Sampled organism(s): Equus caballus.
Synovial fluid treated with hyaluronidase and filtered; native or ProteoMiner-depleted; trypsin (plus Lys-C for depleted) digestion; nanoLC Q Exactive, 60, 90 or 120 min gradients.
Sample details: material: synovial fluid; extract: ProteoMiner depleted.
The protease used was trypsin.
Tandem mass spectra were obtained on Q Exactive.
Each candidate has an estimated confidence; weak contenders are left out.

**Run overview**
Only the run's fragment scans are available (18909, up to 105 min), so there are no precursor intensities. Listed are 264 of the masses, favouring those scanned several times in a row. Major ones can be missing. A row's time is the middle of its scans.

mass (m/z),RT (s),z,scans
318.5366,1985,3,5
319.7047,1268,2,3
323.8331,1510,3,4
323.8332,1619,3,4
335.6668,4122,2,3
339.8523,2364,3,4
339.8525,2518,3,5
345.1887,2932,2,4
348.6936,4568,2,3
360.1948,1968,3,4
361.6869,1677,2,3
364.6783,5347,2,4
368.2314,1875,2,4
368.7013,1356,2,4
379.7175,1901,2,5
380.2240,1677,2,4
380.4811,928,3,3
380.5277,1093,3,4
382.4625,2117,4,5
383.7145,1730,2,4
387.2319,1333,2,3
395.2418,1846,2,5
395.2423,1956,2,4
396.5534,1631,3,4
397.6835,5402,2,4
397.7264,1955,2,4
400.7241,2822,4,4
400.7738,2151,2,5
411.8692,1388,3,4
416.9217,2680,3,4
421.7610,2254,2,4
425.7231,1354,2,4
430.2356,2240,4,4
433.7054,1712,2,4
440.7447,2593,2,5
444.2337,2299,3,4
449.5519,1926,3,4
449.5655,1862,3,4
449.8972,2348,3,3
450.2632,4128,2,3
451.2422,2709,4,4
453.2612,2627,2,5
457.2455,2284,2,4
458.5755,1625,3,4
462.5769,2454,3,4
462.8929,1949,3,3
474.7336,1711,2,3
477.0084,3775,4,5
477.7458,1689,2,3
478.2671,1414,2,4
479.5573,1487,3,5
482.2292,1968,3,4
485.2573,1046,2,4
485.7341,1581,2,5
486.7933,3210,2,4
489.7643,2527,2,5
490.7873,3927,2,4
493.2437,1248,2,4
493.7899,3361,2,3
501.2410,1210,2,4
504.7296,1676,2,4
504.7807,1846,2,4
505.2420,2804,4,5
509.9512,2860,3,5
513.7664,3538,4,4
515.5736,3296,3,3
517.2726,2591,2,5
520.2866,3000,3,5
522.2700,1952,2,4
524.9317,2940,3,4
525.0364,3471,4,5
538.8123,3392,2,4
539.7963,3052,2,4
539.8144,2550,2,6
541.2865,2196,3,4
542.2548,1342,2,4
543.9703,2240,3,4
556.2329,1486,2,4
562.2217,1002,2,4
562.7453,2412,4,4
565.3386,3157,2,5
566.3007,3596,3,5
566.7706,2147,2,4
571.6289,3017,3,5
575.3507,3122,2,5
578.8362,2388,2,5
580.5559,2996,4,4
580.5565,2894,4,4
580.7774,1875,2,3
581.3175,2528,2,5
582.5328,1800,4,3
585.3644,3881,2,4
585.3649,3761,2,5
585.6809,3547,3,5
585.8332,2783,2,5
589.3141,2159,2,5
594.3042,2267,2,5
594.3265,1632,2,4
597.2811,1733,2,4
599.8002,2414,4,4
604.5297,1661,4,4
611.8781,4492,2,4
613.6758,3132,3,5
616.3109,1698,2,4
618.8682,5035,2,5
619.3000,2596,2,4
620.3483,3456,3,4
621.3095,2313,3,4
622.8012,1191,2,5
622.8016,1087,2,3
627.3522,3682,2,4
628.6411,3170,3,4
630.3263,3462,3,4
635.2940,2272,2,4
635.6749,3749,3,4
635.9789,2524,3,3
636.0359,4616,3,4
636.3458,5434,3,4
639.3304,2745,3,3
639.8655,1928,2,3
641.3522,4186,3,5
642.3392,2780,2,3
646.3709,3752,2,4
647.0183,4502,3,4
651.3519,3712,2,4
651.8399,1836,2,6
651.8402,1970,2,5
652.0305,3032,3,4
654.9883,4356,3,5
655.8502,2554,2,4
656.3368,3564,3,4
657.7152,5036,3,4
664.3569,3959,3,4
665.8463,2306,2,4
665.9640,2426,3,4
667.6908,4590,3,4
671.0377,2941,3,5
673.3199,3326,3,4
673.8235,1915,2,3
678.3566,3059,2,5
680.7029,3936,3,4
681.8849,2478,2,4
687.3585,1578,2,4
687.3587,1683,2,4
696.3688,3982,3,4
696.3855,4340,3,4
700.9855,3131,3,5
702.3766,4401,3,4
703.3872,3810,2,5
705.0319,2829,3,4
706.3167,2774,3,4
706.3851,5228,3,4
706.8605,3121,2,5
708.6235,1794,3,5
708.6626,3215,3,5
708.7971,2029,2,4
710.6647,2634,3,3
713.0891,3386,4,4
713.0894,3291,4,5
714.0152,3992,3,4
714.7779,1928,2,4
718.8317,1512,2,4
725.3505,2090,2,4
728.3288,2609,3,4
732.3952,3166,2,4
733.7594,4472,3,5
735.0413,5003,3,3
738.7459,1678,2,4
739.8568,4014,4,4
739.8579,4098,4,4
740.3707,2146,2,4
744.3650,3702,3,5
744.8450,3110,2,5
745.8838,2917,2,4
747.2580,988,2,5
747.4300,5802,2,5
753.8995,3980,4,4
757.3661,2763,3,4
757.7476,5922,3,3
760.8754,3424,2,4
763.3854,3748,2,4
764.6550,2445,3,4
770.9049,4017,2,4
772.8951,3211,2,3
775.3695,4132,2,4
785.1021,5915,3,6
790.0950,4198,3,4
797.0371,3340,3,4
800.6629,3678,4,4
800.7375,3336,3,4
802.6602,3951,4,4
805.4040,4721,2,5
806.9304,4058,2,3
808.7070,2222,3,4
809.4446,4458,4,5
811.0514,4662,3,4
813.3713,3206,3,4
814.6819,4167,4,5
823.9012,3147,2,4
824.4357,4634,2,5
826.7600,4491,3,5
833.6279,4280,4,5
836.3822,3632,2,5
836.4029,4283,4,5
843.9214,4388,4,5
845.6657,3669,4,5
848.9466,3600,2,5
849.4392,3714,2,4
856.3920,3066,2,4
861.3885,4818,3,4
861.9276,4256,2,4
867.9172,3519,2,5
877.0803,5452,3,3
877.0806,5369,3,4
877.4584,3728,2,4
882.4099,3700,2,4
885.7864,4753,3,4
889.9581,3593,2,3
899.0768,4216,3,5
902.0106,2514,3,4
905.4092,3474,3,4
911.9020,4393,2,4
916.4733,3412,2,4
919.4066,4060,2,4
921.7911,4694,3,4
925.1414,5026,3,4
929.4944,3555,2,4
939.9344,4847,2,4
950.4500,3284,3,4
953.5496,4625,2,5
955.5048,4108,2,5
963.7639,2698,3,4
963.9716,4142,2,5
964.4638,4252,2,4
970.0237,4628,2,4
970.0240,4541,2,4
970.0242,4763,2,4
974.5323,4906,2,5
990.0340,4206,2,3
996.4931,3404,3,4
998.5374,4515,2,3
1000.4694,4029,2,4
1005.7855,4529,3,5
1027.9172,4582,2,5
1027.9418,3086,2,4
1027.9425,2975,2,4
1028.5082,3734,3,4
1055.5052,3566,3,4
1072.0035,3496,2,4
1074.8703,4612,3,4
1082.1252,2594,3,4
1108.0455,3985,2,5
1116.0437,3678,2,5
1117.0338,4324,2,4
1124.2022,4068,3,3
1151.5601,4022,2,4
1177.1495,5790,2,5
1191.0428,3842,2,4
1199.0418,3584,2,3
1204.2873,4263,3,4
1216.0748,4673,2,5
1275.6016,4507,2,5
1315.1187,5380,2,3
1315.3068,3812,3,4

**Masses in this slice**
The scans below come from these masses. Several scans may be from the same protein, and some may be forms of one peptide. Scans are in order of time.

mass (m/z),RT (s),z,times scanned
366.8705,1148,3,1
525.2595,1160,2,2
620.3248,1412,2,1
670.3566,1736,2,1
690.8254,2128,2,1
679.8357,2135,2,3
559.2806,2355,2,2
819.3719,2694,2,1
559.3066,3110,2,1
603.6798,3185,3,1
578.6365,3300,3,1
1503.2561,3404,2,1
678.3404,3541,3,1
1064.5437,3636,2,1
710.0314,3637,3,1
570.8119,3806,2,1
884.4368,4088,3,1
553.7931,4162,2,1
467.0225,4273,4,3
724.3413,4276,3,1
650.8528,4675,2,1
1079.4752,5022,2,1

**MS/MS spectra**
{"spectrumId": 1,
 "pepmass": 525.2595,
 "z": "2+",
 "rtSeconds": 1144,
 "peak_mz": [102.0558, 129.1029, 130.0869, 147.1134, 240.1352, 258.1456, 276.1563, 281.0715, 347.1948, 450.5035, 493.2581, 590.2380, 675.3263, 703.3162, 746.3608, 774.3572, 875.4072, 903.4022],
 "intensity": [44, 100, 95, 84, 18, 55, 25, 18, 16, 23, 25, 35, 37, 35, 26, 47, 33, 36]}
Rank 1: [Carbamidomethyl]-DRC[Carbamidomethyl]TLAEK
How sure: 70%
Annotation:
y1	147.1134
y2	276.1563
y3	347.1948
b4	590.2380
b5	703.3162
b6	774.3572
b7	903.4022
y1-H2O	129.1029
y1-NH3	130.0869
y2-H2O	258.1456
a5	675.3263
a6	746.3608
a7	875.4072
imm. E	102.0558

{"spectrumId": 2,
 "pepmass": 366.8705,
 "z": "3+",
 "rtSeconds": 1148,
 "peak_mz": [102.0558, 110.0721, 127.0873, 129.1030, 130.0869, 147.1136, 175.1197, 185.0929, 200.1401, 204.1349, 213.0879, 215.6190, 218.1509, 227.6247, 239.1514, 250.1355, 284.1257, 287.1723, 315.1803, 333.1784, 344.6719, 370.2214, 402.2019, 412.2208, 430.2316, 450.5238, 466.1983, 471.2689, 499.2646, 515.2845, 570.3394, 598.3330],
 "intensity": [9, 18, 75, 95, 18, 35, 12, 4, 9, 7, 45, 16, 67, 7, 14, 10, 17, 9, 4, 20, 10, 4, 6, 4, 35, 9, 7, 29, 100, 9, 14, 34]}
Rank 1: [Carbamidomethyl]-VRGEVAPDAK
How sure: 65%
Also possible: VRGE[Carbamidomethyl]VAPDAK, 5%
The site of the modification is ambiguous.
Annotation (best match):
y1	147.1136
y2	218.1509
y3	333.1784
y4	430.2316
y4++	215.6190
b3	370.2214
b4	499.2646
b4++	250.1355
b5	598.3330
y1-NH3	130.0869
y2-H2O	200.1401
y4-H2O	412.2208
a1	129.1030
a4	471.2689
a5	570.3394
internal PD-CO	185.0929
internal PD	213.0879
internal APD	284.1257
imm. E	102.0558

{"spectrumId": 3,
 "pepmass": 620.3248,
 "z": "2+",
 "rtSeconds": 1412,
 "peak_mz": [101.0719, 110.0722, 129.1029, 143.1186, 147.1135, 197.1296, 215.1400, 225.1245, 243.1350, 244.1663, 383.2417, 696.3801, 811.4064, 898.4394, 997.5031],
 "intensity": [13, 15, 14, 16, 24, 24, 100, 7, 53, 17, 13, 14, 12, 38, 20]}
Rank 1: ELVSDANQHVK
How sure: 99%
Annotation:
y1	147.1135
y3	383.2417
y6	696.3801
y7	811.4064
y8	898.4394
y9	997.5031
b2	243.1350
y1-H2O	129.1029
b2-H2O	225.1245
a2	215.1400
imm. Q	101.0719
imm. H	110.0722

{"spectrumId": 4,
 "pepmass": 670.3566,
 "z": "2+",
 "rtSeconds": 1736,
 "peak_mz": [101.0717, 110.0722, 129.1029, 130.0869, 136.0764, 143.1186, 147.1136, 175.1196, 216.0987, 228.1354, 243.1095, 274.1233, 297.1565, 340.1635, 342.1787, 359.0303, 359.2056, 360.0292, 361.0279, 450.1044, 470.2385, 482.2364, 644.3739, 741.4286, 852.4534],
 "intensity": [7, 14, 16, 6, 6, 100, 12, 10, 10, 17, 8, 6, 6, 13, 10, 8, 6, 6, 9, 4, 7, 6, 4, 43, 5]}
Rank 1: [Carbamidomethyl]-LGNQEPGGQAALK
How sure: 70%
Annotation:
y1	147.1136
y7	644.3739
y8	741.4286
b2	228.1354
b3	342.1787
b4	470.2385
y1-H2O	129.1029
y1-NH3	130.0869
y9-H2O	852.4534
a1	143.1186
internal NQ	243.1095
internal PGGQ	340.1635
internal PGGQAA	482.2364
imm. Q	101.0717

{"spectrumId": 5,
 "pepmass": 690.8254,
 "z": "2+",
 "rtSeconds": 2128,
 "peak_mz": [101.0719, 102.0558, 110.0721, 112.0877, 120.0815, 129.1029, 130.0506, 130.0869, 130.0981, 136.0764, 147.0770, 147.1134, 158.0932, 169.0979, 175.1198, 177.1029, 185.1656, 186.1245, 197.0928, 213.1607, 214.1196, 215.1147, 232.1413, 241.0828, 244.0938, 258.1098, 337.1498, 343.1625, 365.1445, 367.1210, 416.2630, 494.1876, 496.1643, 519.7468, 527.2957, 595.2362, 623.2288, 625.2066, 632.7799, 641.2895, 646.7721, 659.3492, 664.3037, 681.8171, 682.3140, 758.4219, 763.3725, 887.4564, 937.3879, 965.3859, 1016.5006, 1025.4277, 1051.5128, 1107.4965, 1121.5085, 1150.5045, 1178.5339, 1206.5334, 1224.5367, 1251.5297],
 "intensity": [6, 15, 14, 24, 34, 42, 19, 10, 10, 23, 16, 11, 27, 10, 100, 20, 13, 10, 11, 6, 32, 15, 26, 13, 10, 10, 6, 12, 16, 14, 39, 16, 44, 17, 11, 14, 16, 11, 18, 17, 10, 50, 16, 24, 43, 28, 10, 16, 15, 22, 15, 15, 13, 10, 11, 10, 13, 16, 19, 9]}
Rank 1: VNEEEVGGEALGR with a sodium ion in place of a proton (+21.982 Da) (unlocalised)
How sure: 90%
Annotation:
y1	175.1198
y2	232.1413
y4	416.2630
y7	659.3492
y8	758.4219
y9	887.4564
y10	1016.5006
y12++	641.2895
b2	214.1196
b3	365.1445
b4	494.1876
b5	623.2288
b9	965.3859
b12	1206.5334
y1-NH3	158.0932
y2-NH3	215.1147
y5-H2O	527.2957
y11-NH3	1150.5045
y12-NH3++	632.7799
b2-NH3	197.0928
a2	186.1245
a3	337.1498
a5	595.2362
a9	937.3879
a12	1178.5339
precursor-H2O++	681.8171
precursor-NH3++	682.3140
internal GGE	244.0938
internal GEA	258.1098
internal EVGG	343.1625
imm. E	102.0558
imm. R-NH3	112.0877

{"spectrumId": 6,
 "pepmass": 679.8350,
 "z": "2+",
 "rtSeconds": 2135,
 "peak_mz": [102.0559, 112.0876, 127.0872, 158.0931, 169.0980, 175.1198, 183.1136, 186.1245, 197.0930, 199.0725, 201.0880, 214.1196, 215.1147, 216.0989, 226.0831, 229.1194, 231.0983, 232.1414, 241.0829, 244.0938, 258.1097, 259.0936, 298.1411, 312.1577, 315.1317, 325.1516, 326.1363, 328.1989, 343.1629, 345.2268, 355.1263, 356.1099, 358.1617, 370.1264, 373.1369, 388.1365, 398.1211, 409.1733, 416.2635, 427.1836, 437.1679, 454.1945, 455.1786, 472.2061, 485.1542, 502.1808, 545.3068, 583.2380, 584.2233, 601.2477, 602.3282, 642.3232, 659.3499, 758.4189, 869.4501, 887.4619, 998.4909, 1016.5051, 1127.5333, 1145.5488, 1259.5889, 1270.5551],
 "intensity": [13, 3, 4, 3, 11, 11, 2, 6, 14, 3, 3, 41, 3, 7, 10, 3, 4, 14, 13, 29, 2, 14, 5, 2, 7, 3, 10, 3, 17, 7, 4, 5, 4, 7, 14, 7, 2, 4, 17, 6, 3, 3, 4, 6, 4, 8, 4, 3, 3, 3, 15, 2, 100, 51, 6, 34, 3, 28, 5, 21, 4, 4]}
Compared with scan 5, the neutral mass is about 21.98 Da lighter. The peaks in common include that scan's b2, y1, y2, y4, y7, y8, y9 and y10. Moved by the same mass: that scan's b3 to 343.1629, b4 to 472.2061, b5 to 601.2477.
Rank 1: VNEEEVGGEALGR
How sure: 99%
Annotation:
y1	175.1198
y2	232.1414
y3	345.2268
y4	416.2635
y5	545.3068
y6	602.3282
y7	659.3499
y8	758.4189
y9	887.4619
y10	1016.5051
y11	1145.5488
y12	1259.5889
b2	214.1196
b3	343.1629
b4	472.2061
b5	601.2477
b11	1127.5333
y1-NH3	158.0931
y2-NH3	215.1147
y3-NH3	328.1989
y7-NH3	642.3232
y9-H2O	869.4501
y10-H2O	998.4909
b2-NH3	197.0930
b3-H2O	325.1516
b3-NH3	326.1363
b4-H2O	454.1945
b4-NH3	455.1786
b5-H2O	583.2380
b5-NH3	584.2233
a2	186.1245
internal EA	201.0880
internal NE-CO	216.0989
internal NE-H2O	226.0831
internal EV	229.1194
internal EE-CO	231.0983
internal EE-H2O	241.0829
internal NE	244.0938
internal GEA	258.1097
internal EE	259.0936
internal GGEA	315.1317
internal NEE-H2O	355.1263
internal EEV	358.1617
internal EEE-H2O	370.1264
internal NEE	373.1369
internal EEE	388.1365
internal NEEE	502.1808
imm. E	102.0559
imm. R-NH3	112.0876

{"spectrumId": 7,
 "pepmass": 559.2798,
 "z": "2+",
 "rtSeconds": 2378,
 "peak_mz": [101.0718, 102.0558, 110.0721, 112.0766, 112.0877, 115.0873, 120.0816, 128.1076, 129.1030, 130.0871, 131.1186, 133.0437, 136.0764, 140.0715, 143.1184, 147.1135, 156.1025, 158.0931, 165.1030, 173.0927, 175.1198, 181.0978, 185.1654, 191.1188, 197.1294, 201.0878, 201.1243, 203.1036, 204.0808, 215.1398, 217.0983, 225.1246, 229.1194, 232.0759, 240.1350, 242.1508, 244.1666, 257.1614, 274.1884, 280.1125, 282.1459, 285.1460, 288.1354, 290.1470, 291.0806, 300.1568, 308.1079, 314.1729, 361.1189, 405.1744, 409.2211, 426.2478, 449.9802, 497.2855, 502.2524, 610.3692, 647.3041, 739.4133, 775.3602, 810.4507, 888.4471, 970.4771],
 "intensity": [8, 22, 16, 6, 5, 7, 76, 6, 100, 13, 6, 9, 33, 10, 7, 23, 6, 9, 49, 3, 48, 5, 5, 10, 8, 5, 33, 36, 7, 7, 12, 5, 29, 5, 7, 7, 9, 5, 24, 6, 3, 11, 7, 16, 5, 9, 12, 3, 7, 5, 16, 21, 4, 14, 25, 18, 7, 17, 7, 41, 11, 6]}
Rank 1: FC[Carbamidomethyl]AELAPGPR
How sure: 99%
Annotation:
y1	175.1198
y4	426.2478
y5	497.2855
y6	610.3692
y7	739.4133
y8	810.4507
y9	970.4771
b2	308.1079
y1-NH3	158.0931
y4-NH3	409.2211
a2	280.1125
internal AEL	314.1729
internal C[Carbamidomethyl]AE	361.1189
imm. E	102.0558
imm. R-NH3	112.0877
imm. F	120.0816
imm. C(cam)	133.0437

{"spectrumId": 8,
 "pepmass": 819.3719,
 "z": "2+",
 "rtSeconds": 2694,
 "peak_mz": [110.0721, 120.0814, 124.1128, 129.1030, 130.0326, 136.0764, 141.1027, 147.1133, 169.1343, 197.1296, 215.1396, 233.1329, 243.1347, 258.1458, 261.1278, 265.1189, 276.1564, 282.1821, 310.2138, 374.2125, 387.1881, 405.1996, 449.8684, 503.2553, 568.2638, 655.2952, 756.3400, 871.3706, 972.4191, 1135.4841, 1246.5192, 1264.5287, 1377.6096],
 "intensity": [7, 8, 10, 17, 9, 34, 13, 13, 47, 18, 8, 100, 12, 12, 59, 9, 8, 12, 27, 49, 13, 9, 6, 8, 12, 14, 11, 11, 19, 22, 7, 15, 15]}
Rank 1: M[Oxidation]LLEYTDTSYEEK
How sure: 99%
Annotation:
y1	147.1133
y2	276.1564
y3	405.1996
y4	568.2638
y5	655.2952
y6	756.3400
y7	871.3706
y8	972.4191
y9	1135.4841
y10	1264.5287
y11	1377.6096
b2	261.1278
b3	374.2125
b4	503.2553
y1-H2O	129.1030
y2-H2O	258.1458
y3-H2O	387.1881
y10-H2O	1246.5192
b2-CH4SO	197.1296
b3-CH4SO	310.2138
a2	233.1329
internal LE-CO	215.1396
internal LE	243.1347
internal YT	265.1189
imm. Y	136.0764

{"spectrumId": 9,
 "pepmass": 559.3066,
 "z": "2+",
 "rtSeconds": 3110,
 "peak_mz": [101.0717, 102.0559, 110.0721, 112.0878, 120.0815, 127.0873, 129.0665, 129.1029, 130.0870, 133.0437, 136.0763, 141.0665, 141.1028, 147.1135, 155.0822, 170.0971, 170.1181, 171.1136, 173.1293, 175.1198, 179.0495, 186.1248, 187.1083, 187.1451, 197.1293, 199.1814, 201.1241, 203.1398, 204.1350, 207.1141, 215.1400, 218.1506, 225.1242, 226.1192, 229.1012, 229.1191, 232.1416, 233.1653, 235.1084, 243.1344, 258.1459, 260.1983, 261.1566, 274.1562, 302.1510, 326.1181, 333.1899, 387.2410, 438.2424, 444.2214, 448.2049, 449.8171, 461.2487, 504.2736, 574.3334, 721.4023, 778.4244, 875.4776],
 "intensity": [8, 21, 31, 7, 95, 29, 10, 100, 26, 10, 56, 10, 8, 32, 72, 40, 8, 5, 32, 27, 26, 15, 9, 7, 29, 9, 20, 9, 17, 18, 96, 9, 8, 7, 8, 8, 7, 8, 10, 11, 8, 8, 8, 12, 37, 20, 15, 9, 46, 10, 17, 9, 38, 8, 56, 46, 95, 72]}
Rank 1: ELPGFLQTGR
How sure: 99%
Annotation:
y1	175.1198
y2	232.1416
y3	333.1899
y4	461.2487
y5	574.3334
y6	721.4023
y7	778.4244
y8	875.4776
y8++	438.2424
b2	243.1344
y4-NH3	444.2214
b2-H2O	225.1242
a1	102.0559
a2	215.1400
internal PG-CO	127.0873
internal PG	155.0822
internal PGF	302.1510
imm. Q	101.0717
imm. R-NH3	112.0878
imm. F	120.0815

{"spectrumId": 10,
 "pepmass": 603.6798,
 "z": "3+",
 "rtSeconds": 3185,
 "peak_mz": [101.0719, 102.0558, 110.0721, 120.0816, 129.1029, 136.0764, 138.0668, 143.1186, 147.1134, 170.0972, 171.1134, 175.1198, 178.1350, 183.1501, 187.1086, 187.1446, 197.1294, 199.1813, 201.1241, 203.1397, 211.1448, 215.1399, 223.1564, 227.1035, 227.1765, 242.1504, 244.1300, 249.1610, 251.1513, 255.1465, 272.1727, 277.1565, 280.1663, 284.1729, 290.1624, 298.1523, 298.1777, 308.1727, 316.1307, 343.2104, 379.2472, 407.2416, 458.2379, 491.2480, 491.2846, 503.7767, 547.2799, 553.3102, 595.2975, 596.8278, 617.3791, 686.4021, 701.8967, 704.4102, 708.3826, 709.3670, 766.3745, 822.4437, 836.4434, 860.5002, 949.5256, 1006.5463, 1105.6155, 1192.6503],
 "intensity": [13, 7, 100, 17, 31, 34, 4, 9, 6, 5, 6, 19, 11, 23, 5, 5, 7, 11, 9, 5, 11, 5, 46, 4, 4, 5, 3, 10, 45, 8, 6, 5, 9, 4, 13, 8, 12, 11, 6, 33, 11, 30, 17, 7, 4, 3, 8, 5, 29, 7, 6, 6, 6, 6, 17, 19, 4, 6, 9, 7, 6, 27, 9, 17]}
Rank 1: HLGVPLSVGLQLHDAPR
How sure: 99%
Annotation:
y1	175.1198
y2	272.1727
y3	343.2104
y4	458.2379
y5	595.2975
y5++	298.1523
y6	708.3826
y7	836.4434
y8	949.5256
y9	1006.5463
y9++	503.7767
y10	1105.6155
y10++	553.3102
y11	1192.6503
y11++	596.8278
y13++	701.8967
b2	251.1513
b3	308.1727
b4	407.2416
b6	617.3791
b7	704.4102
b9	860.5002
y2-NH3	255.1465
b3-H2O	290.1624
b7-H2O	686.4021
a2	223.1564
a4	379.2472
internal LG-CO	143.1186
internal LG	171.1134
internal PL-CO	183.1501
internal SV	187.1086
internal VP	197.1294
internal LS	201.1241
internal PL	211.1448
internal LQ	242.1504
internal SVG	244.1300
internal PLS-H2O	280.1663
internal PLS	298.1777
imm. Q	101.0719
imm. H	110.0721

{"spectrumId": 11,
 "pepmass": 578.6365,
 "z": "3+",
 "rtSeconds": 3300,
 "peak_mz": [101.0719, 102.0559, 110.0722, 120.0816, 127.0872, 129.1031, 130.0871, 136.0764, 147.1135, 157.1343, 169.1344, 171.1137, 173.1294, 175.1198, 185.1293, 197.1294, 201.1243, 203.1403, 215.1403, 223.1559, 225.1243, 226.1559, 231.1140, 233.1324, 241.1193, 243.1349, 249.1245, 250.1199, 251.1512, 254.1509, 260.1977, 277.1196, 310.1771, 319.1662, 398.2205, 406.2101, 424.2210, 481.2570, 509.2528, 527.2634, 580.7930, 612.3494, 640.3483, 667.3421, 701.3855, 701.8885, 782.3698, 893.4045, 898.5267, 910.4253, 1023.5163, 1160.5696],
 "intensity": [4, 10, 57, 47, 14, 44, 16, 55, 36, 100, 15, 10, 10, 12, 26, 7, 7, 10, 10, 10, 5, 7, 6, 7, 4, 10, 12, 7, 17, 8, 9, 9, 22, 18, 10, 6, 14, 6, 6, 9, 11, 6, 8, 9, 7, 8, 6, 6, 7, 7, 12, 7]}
Rank 1: ALEFLHLQDGSVNYK
How sure: 99%
Annotation:
y1	147.1135
y2	310.1771
y3	424.2210
y6	667.3421
y7	782.3698
y8	910.4253
y9	1023.5163
y10	1160.5696
y10++	580.7930
b2	185.1293
y1-H2O	129.1031
y1-NH3	130.0871
y3-H2O	406.2101
y8-NH3	893.4045
a2	157.1343
internal LE-CO	215.1403
internal LH-CO	223.1559
internal LE-H2O	225.1243
internal LE	243.1349
internal EF-CO	249.1245
internal LH	251.1512
internal EF	277.1196
internal FLH	398.2205
internal EFLH	527.2634
imm. Q	101.0719
imm. E	102.0559
imm. H	110.0722
imm. F	120.0816
imm. Y	136.0764

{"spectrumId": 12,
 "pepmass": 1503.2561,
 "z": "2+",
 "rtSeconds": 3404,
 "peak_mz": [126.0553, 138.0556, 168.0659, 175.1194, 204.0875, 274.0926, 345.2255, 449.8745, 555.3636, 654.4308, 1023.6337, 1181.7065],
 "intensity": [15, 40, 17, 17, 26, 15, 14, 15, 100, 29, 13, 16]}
Rank 1: LSSGSVSETQNFEQNTDGTGQAIVPIAVR
How sure: 60%
Annotation:
y1	175.1194
y3	345.2255
y5	555.3636
y6	654.4308
y10	1023.6337
y12	1181.7065

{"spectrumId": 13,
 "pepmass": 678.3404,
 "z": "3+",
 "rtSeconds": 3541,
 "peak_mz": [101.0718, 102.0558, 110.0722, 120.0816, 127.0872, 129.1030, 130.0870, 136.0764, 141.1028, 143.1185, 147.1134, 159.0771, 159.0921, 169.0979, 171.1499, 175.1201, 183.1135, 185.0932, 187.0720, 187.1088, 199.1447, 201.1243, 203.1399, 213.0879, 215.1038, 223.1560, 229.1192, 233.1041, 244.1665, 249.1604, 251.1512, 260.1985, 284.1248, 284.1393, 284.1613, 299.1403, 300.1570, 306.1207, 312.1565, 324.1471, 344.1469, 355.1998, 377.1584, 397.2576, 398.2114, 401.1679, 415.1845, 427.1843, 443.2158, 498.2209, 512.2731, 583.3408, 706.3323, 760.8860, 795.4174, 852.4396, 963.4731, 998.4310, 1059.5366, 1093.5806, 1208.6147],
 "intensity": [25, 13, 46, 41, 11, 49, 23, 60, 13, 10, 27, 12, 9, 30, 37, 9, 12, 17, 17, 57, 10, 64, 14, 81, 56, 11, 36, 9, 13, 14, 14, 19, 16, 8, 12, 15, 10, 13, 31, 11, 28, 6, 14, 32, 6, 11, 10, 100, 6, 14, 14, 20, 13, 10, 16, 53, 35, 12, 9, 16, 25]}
Rank 1: VDIDAPDVDIQGPDWHLK
How sure: 99%
Annotation:
y1	147.1134
y2	260.1985
y3	397.2576
y4	583.3408
y6	795.4174
y6++	398.2114
y7	852.4396
y9	1093.5806
y10	1208.6147
b2	215.1038
b4	443.2158
y1-H2O	129.1030
y1-NH3	130.0870
y8-NH3	963.4731
a2	187.1088
internal DAP	284.1248
internal IDA	300.1570
internal PDV	312.1565
internal DID	344.1469
internal DIDA	415.1845
internal PDVD	427.1843
imm. Q	101.0718
imm. H	110.0722
imm. W	159.0921

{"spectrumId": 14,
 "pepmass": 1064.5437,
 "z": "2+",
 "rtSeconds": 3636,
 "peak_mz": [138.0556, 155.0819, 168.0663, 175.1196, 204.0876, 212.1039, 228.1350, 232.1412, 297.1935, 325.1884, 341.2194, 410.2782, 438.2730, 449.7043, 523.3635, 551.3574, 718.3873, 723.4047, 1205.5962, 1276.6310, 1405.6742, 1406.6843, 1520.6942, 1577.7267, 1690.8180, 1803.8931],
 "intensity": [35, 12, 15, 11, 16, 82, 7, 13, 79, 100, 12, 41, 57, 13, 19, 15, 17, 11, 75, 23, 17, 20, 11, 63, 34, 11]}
Rank 1: PGGLLLGDEAPNFEANTTVGR
How sure: 99%
Annotation:
y1	175.1196
y2	232.1412
y7	718.3873
y11	1205.5962
y12	1276.6310
y13	1405.6742
y14	1520.6942
y15	1577.7267
y16	1690.8180
y17	1803.8931
b2	155.0819
b3	212.1039
b4	325.1884
b5	438.2730
b6	551.3574
b8	723.4047
a4	297.1935
a5	410.2782
a6	523.3635
internal GGL	228.1350
internal GGLL	341.2194
y13 isotope	1406.6843

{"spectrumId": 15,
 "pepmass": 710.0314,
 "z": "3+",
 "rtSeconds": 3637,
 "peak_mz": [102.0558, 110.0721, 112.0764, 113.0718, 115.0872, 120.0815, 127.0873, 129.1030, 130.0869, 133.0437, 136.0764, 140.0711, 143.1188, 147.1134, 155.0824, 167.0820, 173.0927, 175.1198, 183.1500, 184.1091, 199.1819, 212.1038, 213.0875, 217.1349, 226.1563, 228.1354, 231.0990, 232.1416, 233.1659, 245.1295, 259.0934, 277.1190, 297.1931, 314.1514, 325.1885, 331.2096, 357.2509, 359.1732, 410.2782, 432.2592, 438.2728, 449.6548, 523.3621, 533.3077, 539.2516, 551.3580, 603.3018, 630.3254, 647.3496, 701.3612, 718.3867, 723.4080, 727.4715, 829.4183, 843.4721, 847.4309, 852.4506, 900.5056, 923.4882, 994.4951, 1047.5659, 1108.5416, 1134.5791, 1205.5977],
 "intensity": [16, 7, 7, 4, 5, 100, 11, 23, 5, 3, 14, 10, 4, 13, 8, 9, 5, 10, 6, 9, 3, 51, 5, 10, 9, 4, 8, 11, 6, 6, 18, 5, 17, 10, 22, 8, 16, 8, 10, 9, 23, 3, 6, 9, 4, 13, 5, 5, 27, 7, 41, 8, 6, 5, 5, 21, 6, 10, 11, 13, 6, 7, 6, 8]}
Same neutral mass as scan 14, in a different charge state and at about the same time. Shared peaks include scan 14's b4, b5, b6, b8, y1, y2, y7 and y11.
Rank 1: PGGLLLGDEAPNFEANTTVGR
How sure: 99%
Annotation:
y1	175.1198
y2	232.1416
y3	331.2096
y4	432.2592
y5	533.3077
y6	647.3496
y7	718.3867
y8	847.4309
y9	994.4951
y10	1108.5416
y11	1205.5977
y11++	603.3018
b2	155.0824
b3	212.1038
b4	325.1885
b5	438.2728
b6	551.3580
b8	723.4080
b9	852.4506
b10	923.4882
b12	1134.5791
y6-NH3	630.3254
y7-NH3	701.3612
y8-H2O	829.4183
a2	127.0873
a3	184.1091
a4	297.1931
a5	410.2782
a6	523.3621
internal GGL	228.1354
internal FE	277.1190
internal PNF	359.1732
imm. E	102.0558
imm. F	120.0815

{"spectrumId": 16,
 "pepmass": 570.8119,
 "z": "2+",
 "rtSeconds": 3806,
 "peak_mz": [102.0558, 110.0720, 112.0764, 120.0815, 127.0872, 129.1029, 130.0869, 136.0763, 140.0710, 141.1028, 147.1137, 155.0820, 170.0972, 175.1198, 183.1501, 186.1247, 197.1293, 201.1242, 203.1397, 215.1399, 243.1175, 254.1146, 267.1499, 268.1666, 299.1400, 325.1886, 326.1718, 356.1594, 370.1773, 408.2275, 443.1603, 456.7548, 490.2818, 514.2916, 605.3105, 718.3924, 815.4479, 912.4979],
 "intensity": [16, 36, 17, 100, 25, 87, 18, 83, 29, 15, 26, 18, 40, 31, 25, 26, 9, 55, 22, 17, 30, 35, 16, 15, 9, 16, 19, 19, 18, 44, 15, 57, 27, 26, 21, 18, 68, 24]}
Rank 1: DLPPLDLAMR
How sure: 99%
Annotation:
y1	175.1198
y4	490.2818
y5	605.3105
y6	718.3924
y7	815.4479
y7++	408.2275
y8	912.4979
y8++	456.7548
b3	326.1718
a2	201.1242

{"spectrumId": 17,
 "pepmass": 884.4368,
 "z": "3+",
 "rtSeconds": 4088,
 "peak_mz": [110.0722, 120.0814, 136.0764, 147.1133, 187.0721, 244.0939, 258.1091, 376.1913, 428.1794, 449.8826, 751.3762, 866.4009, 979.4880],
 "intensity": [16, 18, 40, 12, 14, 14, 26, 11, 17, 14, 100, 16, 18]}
Rank 1: ADAYFSPIHSQLDQVLDPSSFTGR
How sure: 60%
Annotation:
y7	751.3762
y7++	376.1913
y8	866.4009
y9	979.4880
b2	187.0721
b3	258.1091
internal DQ	244.0939
imm. H	110.0722
imm. F	120.0814
imm. Y	136.0764

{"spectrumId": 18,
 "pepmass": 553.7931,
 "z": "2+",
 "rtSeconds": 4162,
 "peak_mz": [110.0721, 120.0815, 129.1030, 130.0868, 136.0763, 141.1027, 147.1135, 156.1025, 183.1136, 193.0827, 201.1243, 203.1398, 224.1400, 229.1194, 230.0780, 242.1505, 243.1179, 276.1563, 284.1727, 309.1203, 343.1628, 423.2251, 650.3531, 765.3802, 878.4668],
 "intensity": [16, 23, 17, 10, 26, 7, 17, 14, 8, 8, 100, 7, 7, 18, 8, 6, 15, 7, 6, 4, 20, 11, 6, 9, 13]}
Rank 1: DILDNLFEK
How sure: 99%
Annotation:
y1	147.1135
y2	276.1563
y3	423.2251
y5	650.3531
y6	765.3802
y7	878.4668
b2	229.1194
y1-H2O	129.1030
y1-NH3	130.0868
a2	201.1243
internal DN	230.0780
internal LDN	343.1628
imm. F	120.0815

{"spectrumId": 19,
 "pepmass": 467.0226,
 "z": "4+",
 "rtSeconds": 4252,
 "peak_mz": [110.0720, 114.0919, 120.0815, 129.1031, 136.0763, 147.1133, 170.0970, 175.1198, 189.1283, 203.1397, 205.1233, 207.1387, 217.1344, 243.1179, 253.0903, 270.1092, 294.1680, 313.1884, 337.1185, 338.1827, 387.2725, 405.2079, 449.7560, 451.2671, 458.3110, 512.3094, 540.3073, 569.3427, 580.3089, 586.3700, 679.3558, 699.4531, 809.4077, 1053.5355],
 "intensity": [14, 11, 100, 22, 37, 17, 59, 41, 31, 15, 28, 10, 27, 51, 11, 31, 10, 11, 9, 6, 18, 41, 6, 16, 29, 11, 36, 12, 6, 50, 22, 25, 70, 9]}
Rank 1: RHFVPGDPFLLQALVR
How sure: 99%
Annotation:
y1	175.1198
y3	387.2725
y4	458.3110
y5	586.3700
y6	699.4531
b2	294.1680
b4	540.3073
b7	809.4077
b7++	405.2079
b9	1053.5355
y5-NH3	569.3427
a4	512.3094
internal PGD	270.1092
internal LQA	313.1884
imm. H	110.0720
imm. F	120.0815

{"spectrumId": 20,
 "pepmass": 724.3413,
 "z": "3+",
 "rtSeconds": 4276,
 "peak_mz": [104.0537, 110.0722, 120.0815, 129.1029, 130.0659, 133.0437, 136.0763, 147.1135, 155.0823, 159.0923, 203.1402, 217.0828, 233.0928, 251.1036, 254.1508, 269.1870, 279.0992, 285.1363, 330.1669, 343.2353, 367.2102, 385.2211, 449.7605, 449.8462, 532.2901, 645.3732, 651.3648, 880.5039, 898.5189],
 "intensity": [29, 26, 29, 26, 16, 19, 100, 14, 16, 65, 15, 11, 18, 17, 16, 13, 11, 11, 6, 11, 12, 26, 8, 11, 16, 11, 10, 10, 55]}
Rank 1: YDWTSELC[Carbamidomethyl]SMPGVIFHTK
How sure: 90%
Annotation:
y1	147.1135
y3	385.2211
y4	532.2901
y5	645.3732
y8	898.5189
y8++	449.7605
b2	279.0992
y1-H2O	129.1029
y3-H2O	367.2102
y8-H2O	880.5039
a2	251.1036
internal PG	155.0823
internal SE	217.0828
internal PGV	254.1508
internal FH	285.1363
internal SEL	330.1669
internal PGVIFH	651.3648
imm. M	104.0537
imm. H	110.0722
imm. F	120.0815
imm. C(cam)	133.0437
imm. Y	136.0763
imm. W	159.0923

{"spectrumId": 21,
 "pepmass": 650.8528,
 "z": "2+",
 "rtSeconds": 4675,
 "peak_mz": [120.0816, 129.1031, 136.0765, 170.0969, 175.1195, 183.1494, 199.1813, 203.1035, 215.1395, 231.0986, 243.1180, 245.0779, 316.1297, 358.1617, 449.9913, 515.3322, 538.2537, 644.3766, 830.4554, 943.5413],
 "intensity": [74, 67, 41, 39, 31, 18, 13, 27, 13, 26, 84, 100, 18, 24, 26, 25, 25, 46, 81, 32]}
Rank 1: EDLIWELLNR
How sure: 99%
Annotation:
y1	175.1195
y4	515.3322
y5	644.3766
y6	830.4554
y7	943.5413
b2	245.0779
b3	358.1617
internal WE	316.1297

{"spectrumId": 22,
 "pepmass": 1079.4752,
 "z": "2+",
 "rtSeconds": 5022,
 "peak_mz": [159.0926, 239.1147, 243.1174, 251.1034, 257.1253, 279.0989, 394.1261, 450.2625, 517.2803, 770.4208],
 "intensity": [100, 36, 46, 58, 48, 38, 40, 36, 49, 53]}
Rank 1: DYDWTSELC[Carbamidomethyl]SMPGVIFHT
How sure: 90%
Annotation:
y2	257.1253
y4	517.2803
y7	770.4208
b2	279.0989
b3	394.1261
y2-H2O	239.1147
a2	251.1034
imm. W	159.0926

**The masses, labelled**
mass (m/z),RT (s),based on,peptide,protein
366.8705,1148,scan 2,[Carbamidomethyl]-VRGEVAPDAK (uncertain),"Galectin (A0A9L0STW5), if the peptide is right"
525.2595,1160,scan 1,[Carbamidomethyl]-DRC[Carbamidomethyl]TLAEK (uncertain),"CFL1, if the peptide is right"
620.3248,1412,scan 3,ELVSDANQHVK,PPP2R1A
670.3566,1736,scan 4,[Carbamidomethyl]-LGNQEPGGQAALK (uncertain),"SERPINF2, if the peptide is right"
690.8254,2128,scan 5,"VNEEEVGGEALGR and a sodium ion in place of a proton (+21.982 Da), position not fixed by the fragments",HBB (or a close relative)
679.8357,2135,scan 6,VNEEEVGGEALGR,HBB (or a close relative)
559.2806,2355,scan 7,FC[Carbamidomethyl]AELAPGPR,UAP1L1
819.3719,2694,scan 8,M[Oxidation]LLEYTDTSYEEK,Glutathione S-transferase (A0A9L0SR64)
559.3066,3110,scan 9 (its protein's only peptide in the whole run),ELPGFLQTGR,S100P (rests on one peptide)
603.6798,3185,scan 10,HLGVPLSVGLQLHDAPR,C4a anaphylatoxin (A0A9L0R7H5)
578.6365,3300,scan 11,ALEFLHLQDGSVNYK,GPLD1
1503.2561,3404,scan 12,LSSGSVSETQNFEQNTDGTGQAIVPIAVR (uncertain),"C4a anaphylatoxin (A0A9L0R7H5), if the peptide is right"
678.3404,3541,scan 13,VDIDAPDVDIQGPDWHLK,AHNAK
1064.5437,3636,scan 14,PGGLLLGDEAPNFEANTTVGR,PRDX6
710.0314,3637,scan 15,PGGLLLGDEAPNFEANTTVGR,PRDX6
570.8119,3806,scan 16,DLPPLDLAMR,glutathione transferase (A0A5F5PNV1)
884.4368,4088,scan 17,ADAYFSPIHSQLDQVLDPSSFTGR (uncertain),"Adenylosuccinate lyase (K9K2I6), if the peptide is right"
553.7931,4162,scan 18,DILDNLFEK,APBB1IP
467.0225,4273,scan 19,RHFVPGDPFLLQALVR,C4a anaphylatoxin (A0A9L0R7H5)
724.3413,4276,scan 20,YDWTSELC[Carbamidomethyl]SMPGVIFHTK,C-C motif chemokine (F6RLX6)
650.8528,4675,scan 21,EDLIWELLNR,Transferrin (F6PKE1)
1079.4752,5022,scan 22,DYDWTSELC[Carbamidomethyl]SMPGVIFHT,C-C motif chemokine (F6RLX6)

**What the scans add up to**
- Scans 10 and 19: 2 peptides of C4a anaphylatoxin (LOC100059239, A0A9L0R7H5). These scans cover residues 32-48 and 376-391 of its 1744 residues. Scan 12 may belong here too.
- Scans 20 and 22: 2 peptides of C-C motif chemokine (F6RLX6). These scans cover residues 119-137 of its 163 residues.